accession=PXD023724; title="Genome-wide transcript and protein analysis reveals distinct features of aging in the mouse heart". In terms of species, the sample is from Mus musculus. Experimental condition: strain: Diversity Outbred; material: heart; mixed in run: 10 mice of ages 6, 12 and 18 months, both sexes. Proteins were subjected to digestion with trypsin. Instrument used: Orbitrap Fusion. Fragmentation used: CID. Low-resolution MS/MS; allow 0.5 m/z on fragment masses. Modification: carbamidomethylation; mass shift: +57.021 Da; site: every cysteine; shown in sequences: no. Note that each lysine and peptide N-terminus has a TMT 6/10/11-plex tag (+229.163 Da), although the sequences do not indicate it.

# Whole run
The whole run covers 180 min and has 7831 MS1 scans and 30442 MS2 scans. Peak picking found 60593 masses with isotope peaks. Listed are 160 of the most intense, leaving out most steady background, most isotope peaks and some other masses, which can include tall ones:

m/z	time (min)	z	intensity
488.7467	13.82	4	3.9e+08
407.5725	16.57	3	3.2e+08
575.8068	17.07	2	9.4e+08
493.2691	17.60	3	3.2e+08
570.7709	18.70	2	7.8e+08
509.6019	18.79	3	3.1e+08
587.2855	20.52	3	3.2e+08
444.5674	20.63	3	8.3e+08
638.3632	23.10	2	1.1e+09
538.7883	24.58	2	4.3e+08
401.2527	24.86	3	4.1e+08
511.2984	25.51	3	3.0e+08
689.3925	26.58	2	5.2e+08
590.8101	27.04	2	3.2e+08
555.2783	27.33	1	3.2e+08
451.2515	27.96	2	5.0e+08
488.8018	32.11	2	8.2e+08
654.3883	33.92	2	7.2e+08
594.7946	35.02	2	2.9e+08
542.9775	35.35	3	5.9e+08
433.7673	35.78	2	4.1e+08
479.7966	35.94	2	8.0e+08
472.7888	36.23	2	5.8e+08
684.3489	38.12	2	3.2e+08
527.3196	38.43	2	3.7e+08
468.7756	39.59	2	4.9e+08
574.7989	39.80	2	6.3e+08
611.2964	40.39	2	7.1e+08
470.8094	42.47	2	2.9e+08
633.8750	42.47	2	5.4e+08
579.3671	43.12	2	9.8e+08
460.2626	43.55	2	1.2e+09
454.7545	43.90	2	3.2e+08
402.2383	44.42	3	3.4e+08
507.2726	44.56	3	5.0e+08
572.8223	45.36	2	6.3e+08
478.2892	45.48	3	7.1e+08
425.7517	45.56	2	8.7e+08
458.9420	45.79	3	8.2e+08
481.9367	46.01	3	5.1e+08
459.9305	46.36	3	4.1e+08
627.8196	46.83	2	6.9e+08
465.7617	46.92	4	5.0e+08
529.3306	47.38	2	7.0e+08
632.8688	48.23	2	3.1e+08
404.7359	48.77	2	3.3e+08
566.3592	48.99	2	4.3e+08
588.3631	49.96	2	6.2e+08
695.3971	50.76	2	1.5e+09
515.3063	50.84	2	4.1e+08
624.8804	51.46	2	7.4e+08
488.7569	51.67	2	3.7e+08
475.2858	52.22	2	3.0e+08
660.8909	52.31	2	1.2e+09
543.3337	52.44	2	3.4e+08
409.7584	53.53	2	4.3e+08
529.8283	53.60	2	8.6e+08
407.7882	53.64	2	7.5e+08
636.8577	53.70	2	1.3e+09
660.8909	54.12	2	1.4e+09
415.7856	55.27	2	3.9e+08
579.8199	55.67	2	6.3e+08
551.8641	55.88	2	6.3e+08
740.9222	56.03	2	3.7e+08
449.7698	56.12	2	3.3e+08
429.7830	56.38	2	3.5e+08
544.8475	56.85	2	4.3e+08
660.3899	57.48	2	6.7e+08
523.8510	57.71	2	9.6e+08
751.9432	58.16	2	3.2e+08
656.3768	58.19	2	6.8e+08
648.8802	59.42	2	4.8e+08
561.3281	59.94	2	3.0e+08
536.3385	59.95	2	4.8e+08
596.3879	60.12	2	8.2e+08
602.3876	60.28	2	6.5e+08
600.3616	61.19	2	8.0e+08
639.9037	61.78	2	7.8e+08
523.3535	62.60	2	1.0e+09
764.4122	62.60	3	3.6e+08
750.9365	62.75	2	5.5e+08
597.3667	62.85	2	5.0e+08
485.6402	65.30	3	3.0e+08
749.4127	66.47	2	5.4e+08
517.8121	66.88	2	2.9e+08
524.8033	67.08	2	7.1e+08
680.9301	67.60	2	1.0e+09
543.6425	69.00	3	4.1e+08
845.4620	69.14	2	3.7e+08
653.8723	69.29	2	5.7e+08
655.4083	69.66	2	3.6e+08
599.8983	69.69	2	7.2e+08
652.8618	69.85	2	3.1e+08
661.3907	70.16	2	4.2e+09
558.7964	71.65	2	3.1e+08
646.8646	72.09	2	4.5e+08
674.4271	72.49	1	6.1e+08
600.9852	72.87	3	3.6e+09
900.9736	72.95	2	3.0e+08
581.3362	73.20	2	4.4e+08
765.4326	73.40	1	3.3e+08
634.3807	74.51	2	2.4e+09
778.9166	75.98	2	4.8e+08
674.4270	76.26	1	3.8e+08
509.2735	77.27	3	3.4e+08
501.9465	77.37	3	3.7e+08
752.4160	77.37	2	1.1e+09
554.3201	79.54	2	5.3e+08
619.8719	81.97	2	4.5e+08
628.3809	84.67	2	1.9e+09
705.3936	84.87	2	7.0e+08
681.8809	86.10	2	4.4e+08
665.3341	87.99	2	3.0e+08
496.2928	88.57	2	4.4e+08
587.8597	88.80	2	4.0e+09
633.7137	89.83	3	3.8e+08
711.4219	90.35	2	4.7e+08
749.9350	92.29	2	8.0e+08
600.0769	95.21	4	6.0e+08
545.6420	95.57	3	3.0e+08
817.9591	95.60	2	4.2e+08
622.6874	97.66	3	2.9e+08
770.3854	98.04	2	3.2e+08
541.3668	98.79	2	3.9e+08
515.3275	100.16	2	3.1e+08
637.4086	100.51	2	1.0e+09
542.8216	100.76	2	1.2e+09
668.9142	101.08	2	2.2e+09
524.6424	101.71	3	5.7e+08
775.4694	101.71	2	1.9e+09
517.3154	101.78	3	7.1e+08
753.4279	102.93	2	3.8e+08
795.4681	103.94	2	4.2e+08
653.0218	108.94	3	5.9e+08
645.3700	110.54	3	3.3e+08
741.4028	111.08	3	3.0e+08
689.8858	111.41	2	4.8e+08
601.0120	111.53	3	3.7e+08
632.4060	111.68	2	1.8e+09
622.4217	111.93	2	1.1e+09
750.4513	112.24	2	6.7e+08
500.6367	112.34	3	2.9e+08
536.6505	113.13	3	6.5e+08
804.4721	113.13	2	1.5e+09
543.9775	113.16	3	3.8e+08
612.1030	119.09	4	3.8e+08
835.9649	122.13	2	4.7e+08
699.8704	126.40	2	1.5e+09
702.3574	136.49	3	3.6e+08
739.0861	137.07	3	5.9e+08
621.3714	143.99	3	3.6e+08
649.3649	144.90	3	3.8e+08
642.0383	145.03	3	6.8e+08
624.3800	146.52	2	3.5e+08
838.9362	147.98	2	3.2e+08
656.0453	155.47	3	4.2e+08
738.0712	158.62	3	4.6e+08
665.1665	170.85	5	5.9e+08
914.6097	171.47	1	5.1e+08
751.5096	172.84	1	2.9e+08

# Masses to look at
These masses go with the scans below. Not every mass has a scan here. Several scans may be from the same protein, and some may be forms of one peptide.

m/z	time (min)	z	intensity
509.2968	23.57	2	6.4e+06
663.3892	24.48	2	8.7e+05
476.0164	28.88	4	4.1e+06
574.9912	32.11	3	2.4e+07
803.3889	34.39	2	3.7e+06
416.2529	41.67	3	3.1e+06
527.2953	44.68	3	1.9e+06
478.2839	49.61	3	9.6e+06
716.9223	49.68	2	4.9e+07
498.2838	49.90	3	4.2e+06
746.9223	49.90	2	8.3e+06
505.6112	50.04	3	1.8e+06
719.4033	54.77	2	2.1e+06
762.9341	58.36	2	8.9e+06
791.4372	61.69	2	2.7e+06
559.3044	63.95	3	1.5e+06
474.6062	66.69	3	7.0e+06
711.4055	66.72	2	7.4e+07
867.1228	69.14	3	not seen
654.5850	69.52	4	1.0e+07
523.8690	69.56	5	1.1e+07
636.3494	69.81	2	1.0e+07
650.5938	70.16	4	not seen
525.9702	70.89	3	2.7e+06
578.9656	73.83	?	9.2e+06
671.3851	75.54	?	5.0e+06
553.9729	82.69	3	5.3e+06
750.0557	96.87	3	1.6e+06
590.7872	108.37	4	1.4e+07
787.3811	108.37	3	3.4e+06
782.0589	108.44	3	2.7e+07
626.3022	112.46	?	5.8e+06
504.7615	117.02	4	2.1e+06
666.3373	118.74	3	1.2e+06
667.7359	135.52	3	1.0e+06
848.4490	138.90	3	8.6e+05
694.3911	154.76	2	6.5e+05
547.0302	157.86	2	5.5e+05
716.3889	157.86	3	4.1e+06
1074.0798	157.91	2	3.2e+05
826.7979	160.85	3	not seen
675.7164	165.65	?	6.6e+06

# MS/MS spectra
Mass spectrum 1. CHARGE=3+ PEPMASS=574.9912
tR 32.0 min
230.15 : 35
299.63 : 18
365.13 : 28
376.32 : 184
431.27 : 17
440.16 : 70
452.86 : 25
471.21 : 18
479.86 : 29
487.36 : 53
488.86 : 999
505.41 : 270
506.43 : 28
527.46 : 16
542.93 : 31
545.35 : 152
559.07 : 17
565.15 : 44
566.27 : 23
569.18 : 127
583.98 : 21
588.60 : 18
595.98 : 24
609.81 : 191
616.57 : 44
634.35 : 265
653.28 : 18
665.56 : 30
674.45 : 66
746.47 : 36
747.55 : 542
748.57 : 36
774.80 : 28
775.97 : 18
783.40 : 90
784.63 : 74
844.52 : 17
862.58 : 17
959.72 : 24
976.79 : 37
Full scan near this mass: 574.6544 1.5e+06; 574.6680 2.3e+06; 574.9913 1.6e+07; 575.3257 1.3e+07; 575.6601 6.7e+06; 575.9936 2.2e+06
Fragment matches:
376.32	y1
479.86	b7-H2O++
487.36	y2-H2O
488.86	b7++
505.41	y2
506.43	y2 iso1
545.35	b8++
609.81	b9++
616.57	y3-H2O
634.35	y3
665.56	b10-H2O++
674.45	b10++
747.55	y4
748.57	y4 iso1
862.58	y5
976.79	b7
Likeliest peptide: RLSSTSDIEEK
Match confidence: 99%
Source protein: Protein phosphatase 1 regulatory subunit 12B (Ppp1r12b, Q8BG95)

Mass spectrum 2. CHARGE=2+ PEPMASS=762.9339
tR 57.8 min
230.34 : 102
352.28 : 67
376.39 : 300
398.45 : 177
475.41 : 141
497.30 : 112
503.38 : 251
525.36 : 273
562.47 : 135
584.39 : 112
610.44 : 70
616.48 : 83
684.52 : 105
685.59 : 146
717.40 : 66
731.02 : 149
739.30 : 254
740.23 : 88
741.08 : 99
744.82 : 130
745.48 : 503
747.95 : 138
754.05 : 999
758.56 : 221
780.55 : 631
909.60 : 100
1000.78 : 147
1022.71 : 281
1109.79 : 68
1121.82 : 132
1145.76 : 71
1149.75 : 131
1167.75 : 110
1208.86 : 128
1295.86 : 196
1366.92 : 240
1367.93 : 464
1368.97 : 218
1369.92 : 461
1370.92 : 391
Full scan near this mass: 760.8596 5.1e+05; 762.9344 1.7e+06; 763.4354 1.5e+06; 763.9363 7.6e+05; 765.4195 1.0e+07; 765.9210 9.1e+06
Fragment matches: no ion series assigned
Likeliest peptide: not identified

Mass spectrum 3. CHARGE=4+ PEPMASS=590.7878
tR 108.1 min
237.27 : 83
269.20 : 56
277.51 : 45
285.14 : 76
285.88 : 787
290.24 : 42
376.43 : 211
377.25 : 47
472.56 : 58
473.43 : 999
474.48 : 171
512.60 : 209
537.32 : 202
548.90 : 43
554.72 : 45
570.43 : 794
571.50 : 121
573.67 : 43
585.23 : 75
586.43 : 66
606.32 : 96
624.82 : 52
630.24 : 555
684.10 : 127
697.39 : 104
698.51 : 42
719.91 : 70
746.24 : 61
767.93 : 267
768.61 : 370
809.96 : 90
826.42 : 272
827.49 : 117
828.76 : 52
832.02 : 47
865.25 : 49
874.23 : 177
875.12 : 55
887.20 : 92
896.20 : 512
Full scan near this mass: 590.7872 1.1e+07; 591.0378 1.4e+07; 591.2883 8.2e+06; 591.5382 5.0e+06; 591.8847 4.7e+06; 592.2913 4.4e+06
Fragment matches:
237.27	y2++
285.88	y3++
376.43	y1
473.43	y2
474.48	y2 iso1
537.32	b2
554.72	b8++
570.43	y3
571.50	y3 iso1
684.10	y11++
697.39	b3
698.51	b3 iso1
767.93	y13++
826.42	b4
827.49	b4 iso1
887.20	b14-H2O++
896.20	b14++
Likeliest peptide: FCCEPAGGLTSLTEPPK, carrying a calcium ion in place of two protons (+37.947 Da) at an undetermined site
Match confidence: 90%
Source protein: NADH dehydrogenase [ubiquinone] flavoprotein 2, mitochondrial (Ndufv2, Q9D6J6)

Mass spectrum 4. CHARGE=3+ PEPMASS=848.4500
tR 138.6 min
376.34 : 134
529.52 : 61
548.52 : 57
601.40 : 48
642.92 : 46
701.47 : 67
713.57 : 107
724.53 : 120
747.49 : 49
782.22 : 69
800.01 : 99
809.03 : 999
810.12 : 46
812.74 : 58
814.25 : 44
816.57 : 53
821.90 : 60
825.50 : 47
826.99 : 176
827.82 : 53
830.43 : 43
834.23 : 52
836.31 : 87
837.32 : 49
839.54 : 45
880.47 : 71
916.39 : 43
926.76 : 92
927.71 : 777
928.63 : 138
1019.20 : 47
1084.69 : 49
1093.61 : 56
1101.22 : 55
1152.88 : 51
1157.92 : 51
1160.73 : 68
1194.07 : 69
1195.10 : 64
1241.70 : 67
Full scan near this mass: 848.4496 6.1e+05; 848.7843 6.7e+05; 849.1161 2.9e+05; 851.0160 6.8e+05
Fragment matches:
376.34	y1
529.52	b3
713.57	b5
800.01	y14-H2O++
809.03	y14++
812.74	b6
916.39	y16++
927.71	b7
928.63	b7 iso1
1101.22	y20++
Likeliest peptide: LSVLAVDPSSCTSGGSLLGDK + a sodium ion in place of a proton (+21.982 Da) (site open)
Match confidence: 40%
Source protein: Methylmalonic aciduria type A homolog, mitochondrial (Mmaa, Q8C7H1), if the peptide is right

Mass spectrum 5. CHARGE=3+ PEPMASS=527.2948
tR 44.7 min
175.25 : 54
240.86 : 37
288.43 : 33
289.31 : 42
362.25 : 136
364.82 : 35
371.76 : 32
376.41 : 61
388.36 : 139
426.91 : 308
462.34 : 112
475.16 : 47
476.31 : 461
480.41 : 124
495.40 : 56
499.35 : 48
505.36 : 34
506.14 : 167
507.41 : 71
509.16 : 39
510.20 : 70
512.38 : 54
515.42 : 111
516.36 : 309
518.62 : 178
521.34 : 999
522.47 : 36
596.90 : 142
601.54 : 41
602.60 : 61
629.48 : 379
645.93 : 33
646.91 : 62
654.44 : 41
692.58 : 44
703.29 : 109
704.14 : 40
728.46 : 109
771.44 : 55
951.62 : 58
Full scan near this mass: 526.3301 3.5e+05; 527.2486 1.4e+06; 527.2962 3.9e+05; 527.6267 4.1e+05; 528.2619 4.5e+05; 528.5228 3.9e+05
Fragment matches:
175.25	y1
240.86	b2++
289.31	y2
362.25	b5++
364.82	y6++
388.36	y3
426.91	b6++
462.34	b2-H2O
476.31	b7++
480.41	b2
499.35	y4-NH3
515.42	y9++
516.36	y4
521.34	precursor-H2O+++
596.90	b9++
629.48	y5
703.29	b11++
728.46	y6
951.62	b7
Likeliest peptide: IHAGDEVIQVNR
Match confidence: 99%
Source protein: Connector enhancer of kinase suppressor of ras 3 (Cnksr3, Q8BMA3)

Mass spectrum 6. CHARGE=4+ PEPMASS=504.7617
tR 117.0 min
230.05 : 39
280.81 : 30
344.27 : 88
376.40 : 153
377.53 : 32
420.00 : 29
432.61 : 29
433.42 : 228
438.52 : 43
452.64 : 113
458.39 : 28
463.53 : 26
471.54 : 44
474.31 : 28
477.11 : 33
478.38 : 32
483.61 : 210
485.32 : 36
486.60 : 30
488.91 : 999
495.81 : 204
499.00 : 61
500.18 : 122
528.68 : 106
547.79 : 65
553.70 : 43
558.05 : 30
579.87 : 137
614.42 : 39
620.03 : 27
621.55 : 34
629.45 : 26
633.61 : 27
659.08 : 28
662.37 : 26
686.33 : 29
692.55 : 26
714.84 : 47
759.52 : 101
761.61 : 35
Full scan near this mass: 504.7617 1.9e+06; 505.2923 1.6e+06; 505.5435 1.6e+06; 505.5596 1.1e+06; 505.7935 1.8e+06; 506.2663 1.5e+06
Fragment matches:
344.27	b1
376.40	y1
377.53	y1 iso1
433.42	y2
458.39	b7++
579.87	y9++
629.45	y10++
759.52	b5
Likeliest peptide: NPFGNVGLLM(+15.99)GEAGK and a calcium ion in place of two protons (+37.947 Da), position not fixed by the fragments
Match confidence: 90%
Source protein: Very long-chain specific acyl-CoA dehydrogenase, mitochondrial (Acadvl, P50544)

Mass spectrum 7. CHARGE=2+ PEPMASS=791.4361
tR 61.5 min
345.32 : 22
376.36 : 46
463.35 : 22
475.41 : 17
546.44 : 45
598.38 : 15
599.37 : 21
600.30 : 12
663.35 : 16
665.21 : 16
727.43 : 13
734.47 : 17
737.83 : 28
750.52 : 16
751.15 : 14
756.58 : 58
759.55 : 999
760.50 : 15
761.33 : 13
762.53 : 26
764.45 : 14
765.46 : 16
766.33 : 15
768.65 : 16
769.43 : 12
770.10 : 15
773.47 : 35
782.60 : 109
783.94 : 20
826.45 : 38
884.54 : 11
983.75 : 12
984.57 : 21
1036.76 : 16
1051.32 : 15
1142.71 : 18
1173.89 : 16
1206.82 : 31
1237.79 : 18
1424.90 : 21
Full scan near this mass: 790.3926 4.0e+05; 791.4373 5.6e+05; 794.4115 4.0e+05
Fragment matches:
345.32	b1
376.36	y1
475.41	y2
546.44	y3
756.58	y5
782.60	precursor-H2O++
826.45	b5
1206.82	b9
Likeliest peptide: DGM(+15.99)NYPIAVK
Match confidence: 99%
Source protein: L-2-hydroxyglutarate dehydrogenase, mitochondrial (L2hgdh, Q91YP0)

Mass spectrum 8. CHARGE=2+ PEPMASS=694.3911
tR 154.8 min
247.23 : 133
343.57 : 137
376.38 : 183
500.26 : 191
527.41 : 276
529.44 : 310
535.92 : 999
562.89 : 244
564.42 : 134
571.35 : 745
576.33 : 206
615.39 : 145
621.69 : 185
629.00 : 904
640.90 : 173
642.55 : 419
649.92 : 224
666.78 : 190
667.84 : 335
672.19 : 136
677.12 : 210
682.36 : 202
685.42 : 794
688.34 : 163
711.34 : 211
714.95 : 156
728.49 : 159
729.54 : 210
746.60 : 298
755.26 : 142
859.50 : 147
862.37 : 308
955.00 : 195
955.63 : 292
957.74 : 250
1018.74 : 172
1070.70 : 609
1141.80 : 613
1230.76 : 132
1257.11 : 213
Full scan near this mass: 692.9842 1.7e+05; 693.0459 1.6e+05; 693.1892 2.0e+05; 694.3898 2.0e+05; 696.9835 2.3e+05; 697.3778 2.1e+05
Fragment matches:
247.23	y2
343.57	b1
527.41	y6-H2O
529.44	b2
642.55	b3
685.42	precursor-H2O++
728.49	y8-H2O
729.54	b4
746.60	y8
859.50	y9
957.74	b7
1070.70	b8
1141.80	b9
Likeliest peptide: IWISNGGLADI
Match confidence: 99%
Source protein: Very long-chain specific acyl-CoA dehydrogenase, mitochondrial (Acadvl, P50544)

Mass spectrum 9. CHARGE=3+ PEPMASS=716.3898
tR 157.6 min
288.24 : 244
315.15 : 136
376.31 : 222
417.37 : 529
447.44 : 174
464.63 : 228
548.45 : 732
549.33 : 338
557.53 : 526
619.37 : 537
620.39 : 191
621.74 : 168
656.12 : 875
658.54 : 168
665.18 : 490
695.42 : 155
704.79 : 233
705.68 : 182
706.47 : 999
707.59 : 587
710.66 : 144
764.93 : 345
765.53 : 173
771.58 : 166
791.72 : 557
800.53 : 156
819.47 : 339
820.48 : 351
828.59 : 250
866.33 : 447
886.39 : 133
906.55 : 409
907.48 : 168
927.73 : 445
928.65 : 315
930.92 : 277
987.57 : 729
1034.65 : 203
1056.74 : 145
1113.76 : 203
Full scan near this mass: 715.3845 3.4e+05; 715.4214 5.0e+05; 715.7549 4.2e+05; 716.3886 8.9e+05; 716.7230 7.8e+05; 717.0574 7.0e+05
Fragment matches:
288.24	y2
417.37	y3
464.63	b7++
548.45	y4
549.33	y4 iso1
557.53	b9++
619.37	y5
620.39	y5 iso1
621.74	b10++
656.12	b11-H2O++
658.54	b4
665.18	b11++
706.47	y6
707.59	y6 iso1
710.66	precursor-H2O+++
764.93	b13++
771.58	b5
791.72	b14-H2O++
800.53	b14++
819.47	y7
828.59	b6
866.33	b15++
906.55	y8
907.48	y8 iso1
927.73	b7
928.65	b7 iso1
930.92	b16++
1034.65	y9
1113.76	b9
Likeliest peptide: VLSELGVDAQSLSAMEIR
Match confidence: 99%
Source protein: Isoleucine--tRNA ligase, mitochondrial (Iars2, Q8BIJ6)

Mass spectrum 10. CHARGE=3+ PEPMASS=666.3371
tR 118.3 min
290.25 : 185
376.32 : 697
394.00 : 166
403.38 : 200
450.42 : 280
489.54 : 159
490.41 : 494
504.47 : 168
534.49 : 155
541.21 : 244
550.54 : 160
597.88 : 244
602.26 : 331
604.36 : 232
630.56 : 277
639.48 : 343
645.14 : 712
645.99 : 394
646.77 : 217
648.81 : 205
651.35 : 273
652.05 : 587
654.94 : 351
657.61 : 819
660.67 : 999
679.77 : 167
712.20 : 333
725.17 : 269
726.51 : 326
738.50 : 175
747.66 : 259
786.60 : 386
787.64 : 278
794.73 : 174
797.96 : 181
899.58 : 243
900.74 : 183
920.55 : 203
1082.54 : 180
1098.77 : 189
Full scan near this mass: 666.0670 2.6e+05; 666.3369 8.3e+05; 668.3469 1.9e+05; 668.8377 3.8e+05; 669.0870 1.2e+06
Fragment matches:
290.25	y2
394.00	b6++
403.38	y3
490.41	b2
534.49	y4
660.67	precursor-H2O+++
786.60	b6
797.96	b13++
899.58	b7
Likeliest peptide: FIPGAALNSM(+15.99)TDMLDR
Match confidence: 85%
Source protein: Isoleucine--tRNA ligase, mitochondrial (Iars2, Q8BIJ6)

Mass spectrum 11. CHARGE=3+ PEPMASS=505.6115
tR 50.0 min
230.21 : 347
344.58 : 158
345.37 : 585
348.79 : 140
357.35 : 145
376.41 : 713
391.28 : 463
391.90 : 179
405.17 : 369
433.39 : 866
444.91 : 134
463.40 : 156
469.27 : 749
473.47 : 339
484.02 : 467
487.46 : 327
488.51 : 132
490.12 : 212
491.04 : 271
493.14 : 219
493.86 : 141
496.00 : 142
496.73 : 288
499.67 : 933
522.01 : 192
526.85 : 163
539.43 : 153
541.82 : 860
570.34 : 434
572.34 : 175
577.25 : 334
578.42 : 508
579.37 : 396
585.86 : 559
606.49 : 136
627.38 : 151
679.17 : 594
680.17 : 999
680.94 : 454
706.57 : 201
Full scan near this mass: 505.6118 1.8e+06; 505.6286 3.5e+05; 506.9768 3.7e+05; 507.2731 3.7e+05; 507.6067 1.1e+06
Fragment matches:
345.37	b1
376.41	y1
433.39	y2
473.47	b6++ or b2
522.01	y7++
541.82	b7++
570.34	y3 or b8++
572.34	b3
585.86	y8++
Likeliest peptide: DQVIYPDGK with a sodium ion in place of a proton (+21.982 Da); the site is not settled
Match confidence: 75%
Not ruled out: QAPPEGSQDK 5%
More than one sequence is compatible with the scan.
Source protein: ATP-binding cassette sub-family D member 3 (Abcd3, P55096), if the peptide is right

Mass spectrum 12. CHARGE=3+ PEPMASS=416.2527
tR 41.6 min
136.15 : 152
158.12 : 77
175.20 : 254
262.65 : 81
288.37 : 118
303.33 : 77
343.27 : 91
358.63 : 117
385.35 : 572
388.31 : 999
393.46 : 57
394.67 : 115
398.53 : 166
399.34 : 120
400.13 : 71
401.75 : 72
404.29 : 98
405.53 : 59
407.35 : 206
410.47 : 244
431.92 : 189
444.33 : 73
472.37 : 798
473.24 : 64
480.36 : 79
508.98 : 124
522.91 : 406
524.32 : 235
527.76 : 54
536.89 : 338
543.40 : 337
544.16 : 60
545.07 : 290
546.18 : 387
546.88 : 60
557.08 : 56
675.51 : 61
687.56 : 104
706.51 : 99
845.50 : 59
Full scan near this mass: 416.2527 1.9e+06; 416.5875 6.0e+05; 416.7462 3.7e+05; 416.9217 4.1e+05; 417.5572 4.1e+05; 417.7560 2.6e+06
Fragment matches:
136.15	Imm-Y
158.12	y1-NH3
175.20	y1
288.37	y2
343.27	b1
385.35	y3
388.31	y6++
410.47	precursor-H2O+++
431.92	b5++
472.37	b2
473.24	b2 iso1
480.36	b6++
536.89	b7++
543.40	b3
706.51	b4
845.50	b5-NH3
Likeliest peptide: LEAYRPIR
Match confidence: 99%
Source protein: Transitional endoplasmic reticulum ATPase (Vcp, Q01853)

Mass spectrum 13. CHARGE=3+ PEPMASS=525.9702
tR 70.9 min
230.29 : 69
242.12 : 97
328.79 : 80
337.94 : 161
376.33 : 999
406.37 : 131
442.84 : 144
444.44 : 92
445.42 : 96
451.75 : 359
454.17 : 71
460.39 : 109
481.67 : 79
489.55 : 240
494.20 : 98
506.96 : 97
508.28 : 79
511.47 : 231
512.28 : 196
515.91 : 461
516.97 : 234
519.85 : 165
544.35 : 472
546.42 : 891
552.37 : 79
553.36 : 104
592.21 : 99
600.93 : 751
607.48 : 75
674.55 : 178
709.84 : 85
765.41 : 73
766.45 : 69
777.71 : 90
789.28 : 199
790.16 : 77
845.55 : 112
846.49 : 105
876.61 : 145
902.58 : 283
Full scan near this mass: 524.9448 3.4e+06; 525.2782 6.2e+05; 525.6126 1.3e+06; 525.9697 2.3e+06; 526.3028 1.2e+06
Fragment matches:
337.94	y4++
376.33	y1
442.84	b6-H2O++
451.75	b6++
489.55	y2
506.96	b7-H2O++
515.91	b7++
544.35	b8++
546.42	y3
600.93	b9++
674.55	y4
902.58	b6
Likeliest peptide: VEDDTLQGLK
Match confidence: 99%
Source protein: Very long-chain specific acyl-CoA dehydrogenase, mitochondrial (Acadvl, P50544)

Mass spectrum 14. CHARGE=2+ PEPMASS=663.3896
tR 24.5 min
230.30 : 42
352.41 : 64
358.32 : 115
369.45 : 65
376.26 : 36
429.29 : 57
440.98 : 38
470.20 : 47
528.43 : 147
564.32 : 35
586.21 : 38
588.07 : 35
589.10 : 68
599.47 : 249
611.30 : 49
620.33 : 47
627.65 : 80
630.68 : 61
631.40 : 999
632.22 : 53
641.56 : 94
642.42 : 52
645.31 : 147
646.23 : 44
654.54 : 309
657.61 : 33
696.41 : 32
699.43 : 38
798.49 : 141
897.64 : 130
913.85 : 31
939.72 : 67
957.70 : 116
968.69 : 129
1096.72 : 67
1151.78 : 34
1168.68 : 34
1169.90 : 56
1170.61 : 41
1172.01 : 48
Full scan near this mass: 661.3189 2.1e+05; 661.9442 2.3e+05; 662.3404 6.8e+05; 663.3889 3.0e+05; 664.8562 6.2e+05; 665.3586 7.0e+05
Fragment matches:
352.41	y3-NH3
358.32	b1
369.45	y3
429.29	b2
470.20	y4
528.43	b3
599.47	a4
627.65	b4
654.54	precursor-H2O++
699.43	y6
798.49	y7
897.64	y8
939.72	b7-H2O
957.70	b7
968.69	y9
1151.78	b9
Likeliest peptide: QAVVQTTPPR
Match confidence: 99%
Source protein: Transmembrane protein 209 (Tmem209, Q8BRG8)

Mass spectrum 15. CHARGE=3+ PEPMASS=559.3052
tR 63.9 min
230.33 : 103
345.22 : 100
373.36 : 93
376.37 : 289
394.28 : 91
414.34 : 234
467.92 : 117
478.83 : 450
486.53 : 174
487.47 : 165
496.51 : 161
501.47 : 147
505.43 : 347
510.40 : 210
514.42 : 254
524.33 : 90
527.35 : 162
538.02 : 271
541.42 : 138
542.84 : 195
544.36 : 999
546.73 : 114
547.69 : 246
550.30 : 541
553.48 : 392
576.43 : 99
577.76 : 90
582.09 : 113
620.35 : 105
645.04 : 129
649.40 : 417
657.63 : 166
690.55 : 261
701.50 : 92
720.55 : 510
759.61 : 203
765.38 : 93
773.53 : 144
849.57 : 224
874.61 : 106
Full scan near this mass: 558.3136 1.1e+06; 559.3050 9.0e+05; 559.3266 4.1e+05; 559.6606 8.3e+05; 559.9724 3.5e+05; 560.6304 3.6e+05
Fragment matches:
373.36	y3
414.34	b5++
478.83	b6++
486.53	y4
505.43	b7-H2O++
514.42	b7++
550.30	y9++
553.48	precursor-H2O+++
649.40	y5
690.55	b4
720.55	y6
849.57	y7
Likeliest peptide: LM(+15.99)SLHEAYITPR
Match confidence: 98%
Source protein: Striated muscle-specific serine/threonine-protein kinase (Speg, Q62407)

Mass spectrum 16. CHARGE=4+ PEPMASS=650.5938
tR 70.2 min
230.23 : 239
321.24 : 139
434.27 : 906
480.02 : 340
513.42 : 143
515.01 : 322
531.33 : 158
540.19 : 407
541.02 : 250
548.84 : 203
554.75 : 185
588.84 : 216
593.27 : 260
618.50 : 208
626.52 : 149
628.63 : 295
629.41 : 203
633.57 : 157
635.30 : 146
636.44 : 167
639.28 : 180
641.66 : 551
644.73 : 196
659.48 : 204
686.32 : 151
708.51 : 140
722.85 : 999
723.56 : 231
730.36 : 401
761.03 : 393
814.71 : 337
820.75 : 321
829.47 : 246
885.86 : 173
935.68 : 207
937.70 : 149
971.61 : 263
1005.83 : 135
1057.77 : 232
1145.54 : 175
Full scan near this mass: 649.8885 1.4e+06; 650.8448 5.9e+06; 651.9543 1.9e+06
Fragment matches: no ion series assigned
Likeliest peptide: not identified

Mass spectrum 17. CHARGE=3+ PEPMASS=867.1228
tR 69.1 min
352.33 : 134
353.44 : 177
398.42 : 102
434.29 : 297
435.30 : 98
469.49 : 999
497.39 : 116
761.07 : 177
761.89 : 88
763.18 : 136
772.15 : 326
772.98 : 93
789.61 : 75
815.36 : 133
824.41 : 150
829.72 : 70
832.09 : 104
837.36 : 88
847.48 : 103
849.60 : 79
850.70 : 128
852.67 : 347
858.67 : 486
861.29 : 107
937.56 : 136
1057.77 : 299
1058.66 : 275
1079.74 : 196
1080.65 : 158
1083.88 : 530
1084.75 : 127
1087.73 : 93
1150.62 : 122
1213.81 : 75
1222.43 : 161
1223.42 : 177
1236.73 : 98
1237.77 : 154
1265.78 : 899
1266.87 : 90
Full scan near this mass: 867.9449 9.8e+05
Fragment matches: no ion series assigned
Likeliest peptide: unidentified

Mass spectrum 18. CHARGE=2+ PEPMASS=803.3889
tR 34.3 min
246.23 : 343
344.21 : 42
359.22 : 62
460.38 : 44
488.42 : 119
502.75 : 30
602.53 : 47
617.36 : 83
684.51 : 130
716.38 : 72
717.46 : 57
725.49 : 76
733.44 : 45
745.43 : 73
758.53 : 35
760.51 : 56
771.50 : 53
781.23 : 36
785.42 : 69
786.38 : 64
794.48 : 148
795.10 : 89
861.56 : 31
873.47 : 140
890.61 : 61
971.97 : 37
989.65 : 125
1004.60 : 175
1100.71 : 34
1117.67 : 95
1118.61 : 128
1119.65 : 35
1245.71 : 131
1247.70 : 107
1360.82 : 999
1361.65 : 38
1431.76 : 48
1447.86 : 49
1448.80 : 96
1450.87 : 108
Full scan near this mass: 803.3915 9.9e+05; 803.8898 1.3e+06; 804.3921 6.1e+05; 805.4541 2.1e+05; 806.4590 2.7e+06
Fragment matches:
246.23	y2
344.21	y3-NH3
359.22	b1
460.38	a2
488.42	b2
602.53	y5
617.36	b3
716.38	y6-NH3
733.44	y6
745.43	b4
794.48	precursor-H2O++
861.56	y7
873.47	b5
989.65	y8
1004.60	b6
1117.67	b7
1118.61	y9
1119.65	y9 iso1
1245.71	b8
1247.70	y10
1360.82	b9
1361.65	b9 iso1
1431.76	b10
Likeliest peptide: EEEQQMLQDAR
Match confidence: 99%
Source protein: Protein phosphatase 1 regulatory subunit 12B (Ppp1r12b, Q8BG95)

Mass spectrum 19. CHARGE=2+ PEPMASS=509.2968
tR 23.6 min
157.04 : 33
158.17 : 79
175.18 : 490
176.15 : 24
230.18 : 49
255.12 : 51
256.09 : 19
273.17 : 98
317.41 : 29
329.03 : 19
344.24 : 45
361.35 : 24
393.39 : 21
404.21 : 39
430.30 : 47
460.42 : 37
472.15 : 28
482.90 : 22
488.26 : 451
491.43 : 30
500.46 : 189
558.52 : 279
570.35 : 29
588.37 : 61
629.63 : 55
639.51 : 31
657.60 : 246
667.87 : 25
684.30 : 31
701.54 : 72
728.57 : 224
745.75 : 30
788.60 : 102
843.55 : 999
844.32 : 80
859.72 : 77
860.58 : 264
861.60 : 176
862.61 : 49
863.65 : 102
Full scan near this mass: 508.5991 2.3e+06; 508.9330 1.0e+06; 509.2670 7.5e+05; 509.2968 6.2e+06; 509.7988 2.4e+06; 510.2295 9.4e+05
Fragment matches:
158.17	y1-NH3
175.18	y1
273.17	y2-NH3
317.41	b1
344.24	y3-NH3
361.35	y3
430.30	b2
460.42	y4
500.46	precursor-H2O++
558.52	b3
570.35	y5-H2O
588.37	y5
639.51	b4-H2O
657.60	b4
701.54	y6
728.57	b5
843.55	b6
Likeliest peptide: SLQVADR
Match confidence: 99%
Source protein: Palmitoyl-protein thioesterase ABHD10, mitochondrial (Abhd10, Q6PE15)

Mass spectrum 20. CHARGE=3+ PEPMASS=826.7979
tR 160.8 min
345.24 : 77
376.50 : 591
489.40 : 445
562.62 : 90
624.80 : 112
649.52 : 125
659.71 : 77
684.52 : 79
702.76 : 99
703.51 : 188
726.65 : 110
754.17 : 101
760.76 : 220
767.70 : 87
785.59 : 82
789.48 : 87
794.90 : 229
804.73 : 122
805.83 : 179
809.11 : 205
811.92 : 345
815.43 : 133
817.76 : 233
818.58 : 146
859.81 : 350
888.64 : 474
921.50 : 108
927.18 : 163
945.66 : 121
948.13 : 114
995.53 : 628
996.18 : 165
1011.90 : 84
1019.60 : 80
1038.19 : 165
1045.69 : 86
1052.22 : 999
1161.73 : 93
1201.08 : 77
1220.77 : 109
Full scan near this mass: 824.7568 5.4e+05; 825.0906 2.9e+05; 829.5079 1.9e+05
Fragment matches:
376.50	y1
489.40	y2
659.71	y10-H2O++
703.51	y4
760.76	y5
767.70	y12++
859.81	y6
888.64	b7 or b16++
945.66	b8
995.53	b18++
1038.19	y18++
1052.22	b19++
Likeliest peptide: SSNSGLLGPTLYAEVGDVIK
Match confidence: 90%
Source protein: Coagulation factor V (F5, O88783)

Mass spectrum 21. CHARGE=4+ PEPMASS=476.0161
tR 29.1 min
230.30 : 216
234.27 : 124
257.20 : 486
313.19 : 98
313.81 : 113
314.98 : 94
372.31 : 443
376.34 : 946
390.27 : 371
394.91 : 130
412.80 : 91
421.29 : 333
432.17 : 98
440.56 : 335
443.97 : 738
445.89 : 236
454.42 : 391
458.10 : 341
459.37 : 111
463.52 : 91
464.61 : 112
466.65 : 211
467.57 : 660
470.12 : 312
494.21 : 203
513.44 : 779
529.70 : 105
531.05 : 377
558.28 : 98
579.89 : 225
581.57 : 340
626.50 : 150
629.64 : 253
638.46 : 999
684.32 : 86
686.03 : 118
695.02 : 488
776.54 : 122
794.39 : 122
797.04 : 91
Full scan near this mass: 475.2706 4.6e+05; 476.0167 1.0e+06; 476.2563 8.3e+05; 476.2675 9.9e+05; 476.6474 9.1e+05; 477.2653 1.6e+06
Fragment matches:
257.20	y2++
313.81	y3++
372.31	b4++
376.34	y1
421.29	y5++
466.65	b6++
513.44	y2
529.70	y7++
531.05	b7++
579.89	y8++
581.57	b8++
626.50	y3
638.46	b9++
686.03	b10-H2O++
695.02	b10++
Likeliest peptide: RLEDTSETNLHK
Match confidence: 99%
Source protein: Ubiquinol-cytochrome c reductase complex assembly factor 5 (Uqcc5, Q8C1Q6)

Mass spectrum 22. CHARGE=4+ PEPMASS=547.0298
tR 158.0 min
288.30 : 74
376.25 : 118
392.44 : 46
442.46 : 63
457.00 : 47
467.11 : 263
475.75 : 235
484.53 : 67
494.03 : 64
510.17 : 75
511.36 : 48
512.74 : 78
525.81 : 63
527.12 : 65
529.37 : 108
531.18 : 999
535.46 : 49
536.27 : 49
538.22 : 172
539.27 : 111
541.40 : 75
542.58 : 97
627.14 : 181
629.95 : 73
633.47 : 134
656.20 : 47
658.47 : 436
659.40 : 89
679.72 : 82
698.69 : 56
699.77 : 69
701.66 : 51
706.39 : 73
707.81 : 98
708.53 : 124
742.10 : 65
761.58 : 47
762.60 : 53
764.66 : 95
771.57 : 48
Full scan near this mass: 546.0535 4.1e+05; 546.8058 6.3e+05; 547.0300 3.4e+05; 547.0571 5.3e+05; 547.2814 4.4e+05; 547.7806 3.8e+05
Fragment matches:
288.30	y2
442.46	b2
529.37	b3
531.18	y4-NH3
542.58	precursor-H2O++++
629.95	y11++
658.47	b4
659.40	b4 iso1
679.72	y12++
706.39	y6
707.81	y13++
764.66	y14++
771.57	b5
Likeliest peptide: VLSELGVDAQSLSAMEIR and a calcium ion in place of two protons (+37.947 Da), position not fixed by the fragments
Match confidence: 40%
Source protein: Isoleucine--tRNA ligase, mitochondrial (Iars2, Q8BIJ6), if the peptide is right

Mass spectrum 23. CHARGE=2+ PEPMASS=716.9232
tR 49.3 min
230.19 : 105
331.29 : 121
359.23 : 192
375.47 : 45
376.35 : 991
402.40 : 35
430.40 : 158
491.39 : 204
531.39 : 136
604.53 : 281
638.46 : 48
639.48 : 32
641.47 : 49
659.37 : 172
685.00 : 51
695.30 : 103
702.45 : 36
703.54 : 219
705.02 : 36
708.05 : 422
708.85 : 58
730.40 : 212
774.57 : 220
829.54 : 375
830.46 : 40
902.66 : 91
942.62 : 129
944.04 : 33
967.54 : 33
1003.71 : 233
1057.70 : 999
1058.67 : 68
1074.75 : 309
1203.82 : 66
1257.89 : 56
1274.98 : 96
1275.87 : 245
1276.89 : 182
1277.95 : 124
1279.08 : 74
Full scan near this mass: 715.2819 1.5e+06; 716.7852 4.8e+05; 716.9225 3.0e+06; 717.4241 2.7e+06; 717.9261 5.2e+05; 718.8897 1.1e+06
Fragment matches:
331.29	a1
359.23	b1
376.35	y1
402.40	a2
430.40	b2
491.39	y2
531.39	b3
604.53	y3
641.47	b4-H2O
659.37	b4
702.45	a5
703.54	y4
708.05	precursor-H2O++
730.40	b5
774.57	y5
829.54	b6
830.46	b6 iso1
902.66	y6
942.62	b7
1003.71	y7
1057.70	b8
1058.67	b8 iso1
1074.75	y8
Likeliest peptide: EATQAVLDK
Match confidence: 99%
Source protein: Very long-chain specific acyl-CoA dehydrogenase, mitochondrial (Acadvl, P50544)

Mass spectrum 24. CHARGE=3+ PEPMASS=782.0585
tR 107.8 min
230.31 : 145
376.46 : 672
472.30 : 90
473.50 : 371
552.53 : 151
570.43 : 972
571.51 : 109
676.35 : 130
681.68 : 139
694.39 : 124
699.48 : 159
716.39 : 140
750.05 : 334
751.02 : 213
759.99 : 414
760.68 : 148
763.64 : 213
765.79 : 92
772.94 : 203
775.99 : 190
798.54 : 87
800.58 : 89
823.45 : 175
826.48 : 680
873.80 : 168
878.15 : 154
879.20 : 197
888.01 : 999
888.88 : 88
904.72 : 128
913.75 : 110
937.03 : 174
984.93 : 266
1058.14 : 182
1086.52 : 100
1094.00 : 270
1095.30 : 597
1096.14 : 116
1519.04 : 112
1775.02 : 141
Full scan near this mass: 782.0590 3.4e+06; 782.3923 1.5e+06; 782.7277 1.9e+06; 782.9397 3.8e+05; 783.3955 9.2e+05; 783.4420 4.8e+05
Fragment matches: no ion series assigned
Likeliest peptide: no peptide assigned

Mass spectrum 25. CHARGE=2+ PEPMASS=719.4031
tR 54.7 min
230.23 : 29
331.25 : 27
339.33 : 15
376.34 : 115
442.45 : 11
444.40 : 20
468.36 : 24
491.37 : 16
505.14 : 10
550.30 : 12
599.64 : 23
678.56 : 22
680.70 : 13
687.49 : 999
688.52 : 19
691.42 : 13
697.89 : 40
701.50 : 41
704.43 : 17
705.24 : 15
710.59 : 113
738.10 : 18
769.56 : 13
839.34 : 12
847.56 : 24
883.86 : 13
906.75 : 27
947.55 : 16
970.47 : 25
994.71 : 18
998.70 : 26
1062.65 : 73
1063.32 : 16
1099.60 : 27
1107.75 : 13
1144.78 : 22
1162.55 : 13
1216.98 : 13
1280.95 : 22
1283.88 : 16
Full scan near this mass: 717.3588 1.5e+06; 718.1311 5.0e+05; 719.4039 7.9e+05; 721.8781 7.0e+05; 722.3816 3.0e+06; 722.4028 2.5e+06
Fragment matches:
331.25	b1
376.34	y1
444.40	b2
491.37	y2
687.49	b4-NH3
688.52	b4-NH3 iso1
710.59	precursor-H2O++
847.56	y5
947.55	b6
1062.65	b7
Likeliest peptide: TLM(+15.99)LNEDK
Match confidence: 99%
Source protein: Sarcalumenin (Srl, Q7TQ48)

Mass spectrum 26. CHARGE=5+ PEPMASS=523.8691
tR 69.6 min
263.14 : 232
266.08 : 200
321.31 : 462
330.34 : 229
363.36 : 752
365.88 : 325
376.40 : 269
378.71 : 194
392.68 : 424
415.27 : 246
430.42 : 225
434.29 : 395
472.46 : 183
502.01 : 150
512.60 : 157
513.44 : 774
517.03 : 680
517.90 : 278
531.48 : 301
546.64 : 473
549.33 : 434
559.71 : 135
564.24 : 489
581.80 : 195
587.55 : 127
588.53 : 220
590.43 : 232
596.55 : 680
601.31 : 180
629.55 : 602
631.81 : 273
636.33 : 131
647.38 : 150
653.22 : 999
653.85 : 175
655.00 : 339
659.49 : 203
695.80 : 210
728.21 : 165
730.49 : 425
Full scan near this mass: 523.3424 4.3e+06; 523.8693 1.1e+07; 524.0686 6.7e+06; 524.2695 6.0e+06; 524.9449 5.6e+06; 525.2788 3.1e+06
Compared with scan 23, the neutral mass is about 1182.48 Da heavier. Recurring here: scan 23's b2, b3, b4 and b5.
Fragment matches:
363.36	y3
430.42	b2
434.29	y4
531.48	b3
549.33	y5
596.55	y14+++
601.31	y11++
629.55	y15+++
636.33	y6
653.22	y16+++
659.49	b4
730.49	b5
Likeliest peptide: EATQAVLDKPETLSSDASTR, carrying a calcium ion in place of two protons (+37.947 Da) at an undetermined site
Match confidence: 90%
Source protein: Very long-chain specific acyl-CoA dehydrogenase, mitochondrial (Acadvl, P50544)

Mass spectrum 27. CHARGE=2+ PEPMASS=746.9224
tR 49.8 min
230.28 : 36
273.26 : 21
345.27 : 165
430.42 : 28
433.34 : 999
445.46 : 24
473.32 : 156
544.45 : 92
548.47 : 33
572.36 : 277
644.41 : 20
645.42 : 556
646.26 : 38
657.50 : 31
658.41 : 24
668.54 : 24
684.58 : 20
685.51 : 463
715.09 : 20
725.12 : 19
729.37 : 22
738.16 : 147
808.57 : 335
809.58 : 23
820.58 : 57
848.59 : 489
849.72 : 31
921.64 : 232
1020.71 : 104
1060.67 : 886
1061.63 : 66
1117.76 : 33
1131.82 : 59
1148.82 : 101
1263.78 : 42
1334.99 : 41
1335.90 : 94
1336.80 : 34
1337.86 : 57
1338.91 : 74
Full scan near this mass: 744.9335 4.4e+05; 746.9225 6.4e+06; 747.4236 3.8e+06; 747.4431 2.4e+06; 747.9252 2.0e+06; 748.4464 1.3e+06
Fragment matches:
345.27	b1
433.34	y2
445.46	a2
473.32	b2
544.45	a3
548.47	y3
572.36	b3
645.42	y4
646.26	y4 iso1
657.50	a4
668.54	b4-NH3
685.51	b4
738.16	precursor-H2O++
808.57	y5
809.58	y5 iso1
820.58	a5
848.59	b5
849.72	b5 iso1
921.64	y6
1020.71	y7
1060.67	b7
1061.63	b7 iso1
1117.76	b8
1131.82	y8-NH3
1148.82	y8
Likeliest peptide: DQVIYPDGK
Match confidence: 99%
Source protein: ATP-binding cassette sub-family D member 3 (Abcd3, P55096)

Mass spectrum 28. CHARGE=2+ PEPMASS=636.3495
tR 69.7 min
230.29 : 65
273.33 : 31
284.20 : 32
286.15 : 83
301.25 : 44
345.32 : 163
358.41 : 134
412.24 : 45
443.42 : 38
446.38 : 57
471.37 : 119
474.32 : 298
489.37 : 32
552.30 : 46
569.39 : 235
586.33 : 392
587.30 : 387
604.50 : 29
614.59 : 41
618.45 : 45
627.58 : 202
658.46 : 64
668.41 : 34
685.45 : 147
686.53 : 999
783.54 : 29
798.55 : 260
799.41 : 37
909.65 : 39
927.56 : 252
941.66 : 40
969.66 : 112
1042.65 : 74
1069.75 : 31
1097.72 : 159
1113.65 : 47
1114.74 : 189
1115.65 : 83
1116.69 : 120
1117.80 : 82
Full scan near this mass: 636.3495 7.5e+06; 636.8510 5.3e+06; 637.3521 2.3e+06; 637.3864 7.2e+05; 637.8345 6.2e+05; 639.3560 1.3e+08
Fragment matches:
286.15	y2-NH3
345.32	b1
446.38	a2
471.37	y3-H2O
474.32	b2
489.37	y3
569.39	b3-H2O or y4-NH3
586.33	y4
627.58	precursor-H2O++
658.46	a4
685.45	y5
686.53	b4
783.54	b5
798.55	y6
799.41	y6 iso1
909.65	y7-H2O
927.56	y7
941.66	a6
969.66	b6
1069.75	a7
1097.72	b7
Likeliest peptide: DEIVPWQR
Match confidence: 99%
Source protein: Palmitoyl-protein thioesterase ABHD10, mitochondrial (Abhd10, Q6PE15)

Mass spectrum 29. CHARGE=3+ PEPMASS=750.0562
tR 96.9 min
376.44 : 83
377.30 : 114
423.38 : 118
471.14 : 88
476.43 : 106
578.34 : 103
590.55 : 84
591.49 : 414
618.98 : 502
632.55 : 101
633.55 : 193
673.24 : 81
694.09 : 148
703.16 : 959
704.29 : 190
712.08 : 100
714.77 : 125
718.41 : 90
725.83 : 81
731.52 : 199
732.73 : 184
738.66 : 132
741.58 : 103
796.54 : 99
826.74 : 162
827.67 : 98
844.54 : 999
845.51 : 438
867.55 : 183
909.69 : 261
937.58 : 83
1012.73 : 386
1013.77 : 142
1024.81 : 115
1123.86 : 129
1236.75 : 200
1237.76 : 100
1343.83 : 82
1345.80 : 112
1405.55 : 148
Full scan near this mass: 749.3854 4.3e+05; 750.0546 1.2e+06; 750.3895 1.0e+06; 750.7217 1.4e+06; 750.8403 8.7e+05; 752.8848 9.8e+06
Fragment matches:
471.14	y9++
578.34	y6
618.98	y12++
694.09	y14-H2O++
703.16	y14++
712.08	b11++
731.52	b4
844.54	b5
845.51	b5 iso1
1012.73	b7
1013.77	b7 iso1
1236.75	y12
1237.76	y12 iso1
Likeliest peptide: IMEQIPAPAQNTFSASSAR
Match confidence: 90%
Source protein: Protein phosphatase 1 regulatory subunit 12B (Ppp1r12b, Q8BG95)

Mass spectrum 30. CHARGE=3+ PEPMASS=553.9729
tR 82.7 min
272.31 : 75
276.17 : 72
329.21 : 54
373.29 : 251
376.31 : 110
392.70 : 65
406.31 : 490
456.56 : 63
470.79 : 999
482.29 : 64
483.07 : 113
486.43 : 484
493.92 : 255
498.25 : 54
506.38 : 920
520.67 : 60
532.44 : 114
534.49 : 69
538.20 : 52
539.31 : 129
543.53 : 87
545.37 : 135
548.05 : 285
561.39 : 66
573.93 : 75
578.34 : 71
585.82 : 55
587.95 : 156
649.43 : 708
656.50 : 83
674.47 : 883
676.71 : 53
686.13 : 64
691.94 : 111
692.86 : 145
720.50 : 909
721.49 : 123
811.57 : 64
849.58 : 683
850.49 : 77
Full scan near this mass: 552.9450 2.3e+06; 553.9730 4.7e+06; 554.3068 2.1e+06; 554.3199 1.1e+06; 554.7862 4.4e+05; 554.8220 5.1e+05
Relative to scan 15, the neutral mass is about 16.00 Da lighter. The peaks in common include scan 15's y3, y4, y5, y6 and y7. Moved by the same mass, divided by the ion's charge: scan 15's b4 to 674.47, b5++ to 406.31, b6++ to 470.79, b7++ to 506.38.
Fragment matches:
272.31	y2
373.29	y3
406.31	b5++
470.79	b6++
486.43	y4
493.92	y8++
506.38	b7++
548.05	precursor-H2O+++
561.39	b3
587.95	b8++
649.43	y5
656.50	b4-H2O
674.47	b4
686.13	b10-H2O++
720.50	y6
721.49	y6 iso1
811.57	b5
849.58	y7
850.49	y7 iso1
Likeliest peptide: LMSLHEAYITPR
Match confidence: 99%
Source protein: Striated muscle-specific serine/threonine-protein kinase (Speg, Q62407)

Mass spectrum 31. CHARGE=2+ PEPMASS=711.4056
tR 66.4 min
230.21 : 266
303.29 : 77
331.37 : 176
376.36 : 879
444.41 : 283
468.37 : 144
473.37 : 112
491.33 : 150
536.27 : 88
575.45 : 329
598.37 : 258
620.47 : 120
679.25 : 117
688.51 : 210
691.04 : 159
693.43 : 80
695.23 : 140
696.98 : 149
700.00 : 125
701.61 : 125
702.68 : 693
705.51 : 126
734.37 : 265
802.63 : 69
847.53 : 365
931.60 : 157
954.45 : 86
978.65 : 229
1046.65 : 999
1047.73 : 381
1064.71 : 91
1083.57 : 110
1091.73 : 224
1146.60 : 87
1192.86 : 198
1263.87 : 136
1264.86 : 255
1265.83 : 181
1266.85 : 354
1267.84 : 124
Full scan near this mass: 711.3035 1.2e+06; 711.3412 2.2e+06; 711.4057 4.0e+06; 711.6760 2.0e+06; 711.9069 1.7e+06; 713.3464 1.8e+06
Compared with scan 25, this peptide measures about 15.99 Da lighter. Shared peaks include that scan's b1, b2, y1, y2 and y5. Moved by the same mass: scan 25's b6 to 931.60, b7 to 1046.65.
Fragment matches:
303.29	a1
331.37	b1
376.36	y1
444.41	b2
473.37	y2-H2O
491.33	y2
575.45	b3
620.47	y3
688.51	b4
702.68	precursor-H2O++
734.37	y4
802.63	b5
847.53	y5
931.60	b6
978.65	y6
1046.65	b7
1047.73	b7 iso1
1091.73	y7
Likeliest peptide: TLMLNEDK
Match confidence: 99%
Source protein: Sarcalumenin (Srl, Q7TQ48)

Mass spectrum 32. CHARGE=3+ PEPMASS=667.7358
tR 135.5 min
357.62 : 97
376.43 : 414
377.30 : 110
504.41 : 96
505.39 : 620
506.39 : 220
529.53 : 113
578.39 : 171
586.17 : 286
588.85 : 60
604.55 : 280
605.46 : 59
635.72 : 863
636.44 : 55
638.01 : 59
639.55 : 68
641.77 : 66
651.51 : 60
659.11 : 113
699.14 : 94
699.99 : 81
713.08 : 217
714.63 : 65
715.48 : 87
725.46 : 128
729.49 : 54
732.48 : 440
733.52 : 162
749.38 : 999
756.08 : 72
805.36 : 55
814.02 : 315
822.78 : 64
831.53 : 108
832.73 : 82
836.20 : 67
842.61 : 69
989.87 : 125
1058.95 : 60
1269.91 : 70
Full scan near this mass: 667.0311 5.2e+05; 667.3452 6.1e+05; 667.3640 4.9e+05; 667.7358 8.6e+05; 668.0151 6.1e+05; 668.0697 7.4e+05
Fragment matches:
376.43	y1
377.30	y1 iso1
505.39	y2
506.39	y2 iso1
529.53	b9++
586.17	b10++
604.55	y3
605.46	y3 iso1
635.72	b11++
714.63	y4-H2O
715.48	y4-NH3
732.48	y4
733.52	y4 iso1
749.38	b13++
831.53	y5
1269.91	b11
Likeliest peptide: SIITLDGGALVQVQ(+0.98)K
Match confidence: 98%
Source protein: Fatty acid-binding protein, adipocyte (Fabp4, P04117)

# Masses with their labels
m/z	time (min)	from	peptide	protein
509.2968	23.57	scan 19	SLQVADR	Abhd10
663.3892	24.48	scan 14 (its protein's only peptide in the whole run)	QAVVQTTPPR	Tmem209 (rests on one peptide)
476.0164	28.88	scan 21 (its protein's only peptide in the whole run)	RLEDTSETNLHK	Uqcc5 (rests on one peptide)
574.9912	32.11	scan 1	RLSSTSDIEEK	Ppp1r12b
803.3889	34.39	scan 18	EEEQQMLQDAR	Ppp1r12b
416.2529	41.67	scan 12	LEAYRPIR	Vcp
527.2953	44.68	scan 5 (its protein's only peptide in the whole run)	IHAGDEVIQVNR	Cnksr3 (rests on one peptide)
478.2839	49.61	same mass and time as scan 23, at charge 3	EATQAVLDK	Acadvl
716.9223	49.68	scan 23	EATQAVLDK	Acadvl
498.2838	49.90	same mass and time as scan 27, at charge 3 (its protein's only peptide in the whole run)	DQVIYPDGK	Abcd3 (rests on one peptide)
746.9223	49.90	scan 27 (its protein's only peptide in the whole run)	DQVIYPDGK	Abcd3 (rests on one peptide)
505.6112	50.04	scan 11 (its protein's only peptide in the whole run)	DQVIYPDGK with a sodium ion in place of a proton (+21.982 Da); the site is not settled (uncertain)	Abcd3, if the peptide is right (rests on one peptide)
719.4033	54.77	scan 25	TLM(+15.99)LNEDK	Srl
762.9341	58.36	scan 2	not assigned	-
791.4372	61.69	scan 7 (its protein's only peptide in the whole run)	DGM(+15.99)NYPIAVK	L2hgdh (rests on one peptide)
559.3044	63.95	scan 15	LM(+15.99)SLHEAYITPR	Speg
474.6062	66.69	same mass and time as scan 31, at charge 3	TLMLNEDK	Srl
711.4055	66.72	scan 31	TLMLNEDK	Srl
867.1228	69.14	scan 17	not assigned	-
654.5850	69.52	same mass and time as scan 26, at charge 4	EATQAVLDKPETLSSDASTR plus a calcium ion in place of two protons (+37.947 Da), site not determined	Acadvl
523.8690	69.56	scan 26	EATQAVLDKPETLSSDASTR and a calcium ion in place of two protons (+37.947 Da), position not fixed by the fragments	Acadvl
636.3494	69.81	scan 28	DEIVPWQR	Abhd10
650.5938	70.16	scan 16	not assigned	-
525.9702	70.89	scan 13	VEDDTLQGLK	Acadvl
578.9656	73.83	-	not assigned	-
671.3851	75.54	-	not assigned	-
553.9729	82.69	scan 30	LMSLHEAYITPR	Speg
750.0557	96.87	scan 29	IMEQIPAPAQNTFSASSAR	Ppp1r12b
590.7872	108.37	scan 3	FCCEPAGGLTSLTEPPK and a calcium ion in place of two protons (+37.947 Da), position not fixed by the fragments	Ndufv2
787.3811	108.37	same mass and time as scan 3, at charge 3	FCCEPAGGLTSLTEPPK + a calcium ion in place of two protons (+37.947 Da) (site open)	Ndufv2
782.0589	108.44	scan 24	not assigned	-
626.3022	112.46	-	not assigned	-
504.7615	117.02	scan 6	NPFGNVGLLM(+15.99)GEAGK, carrying a calcium ion in place of two protons (+37.947 Da) at an undetermined site	Acadvl
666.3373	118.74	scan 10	FIPGAALNSM(+15.99)TDMLDR	Iars2
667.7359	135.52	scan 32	SIITLDGGALVQVQ(+0.98)K	Fabp4
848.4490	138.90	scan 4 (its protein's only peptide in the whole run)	LSVLAVDPSSCTSGGSLLGDK, carrying a sodium ion in place of a proton (+21.982 Da) at an undetermined site (only a guess)	Mmaa, if the peptide is right (rests on one peptide)
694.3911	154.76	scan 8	IWISNGGLADI	Acadvl
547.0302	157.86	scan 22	VLSELGVDAQSLSAMEIR and a calcium ion in place of two protons (+37.947 Da), position not fixed by the fragments (only a guess)	Iars2, if the peptide is right
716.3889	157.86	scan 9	VLSELGVDAQSLSAMEIR	Iars2
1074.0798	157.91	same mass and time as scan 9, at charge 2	VLSELGVDAQSLSAMEIR	Iars2
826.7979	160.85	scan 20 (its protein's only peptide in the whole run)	SSNSGLLGPTLYAEVGDVIK	F5 (rests on one peptide)
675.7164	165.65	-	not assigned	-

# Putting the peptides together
- Scans 1, 18 and 29: 3 peptides of Protein phosphatase 1 regulatory subunit 12B (Ppp1r12b, Q8BG95). These scans cover residues 190-200, 399-417 and 500-510 of its 976 residues.
- Scans 6, 8, 13, 23 and 26: 5 peptides of Very long-chain specific acyl-CoA dehydrogenase, mitochondrial (Acadvl, P50544). These scans cover residues 44-63, 129-138, 249-259 and 494-508 of its 656 residues.
- Scans 9 and 10: 2 peptides of Isoleucine--tRNA ligase, mitochondrial (Iars2, Q8BIJ6). These scans cover residues 164-181 and 501-516 of its 1012 residues. Scan 22 may belong here too.
- Scans 19 and 28: 2 peptides of Palmitoyl-protein thioesterase ABHD10, mitochondrial (Abhd10, Q6PE15). These scans cover residues 240-254 of its 297 residues.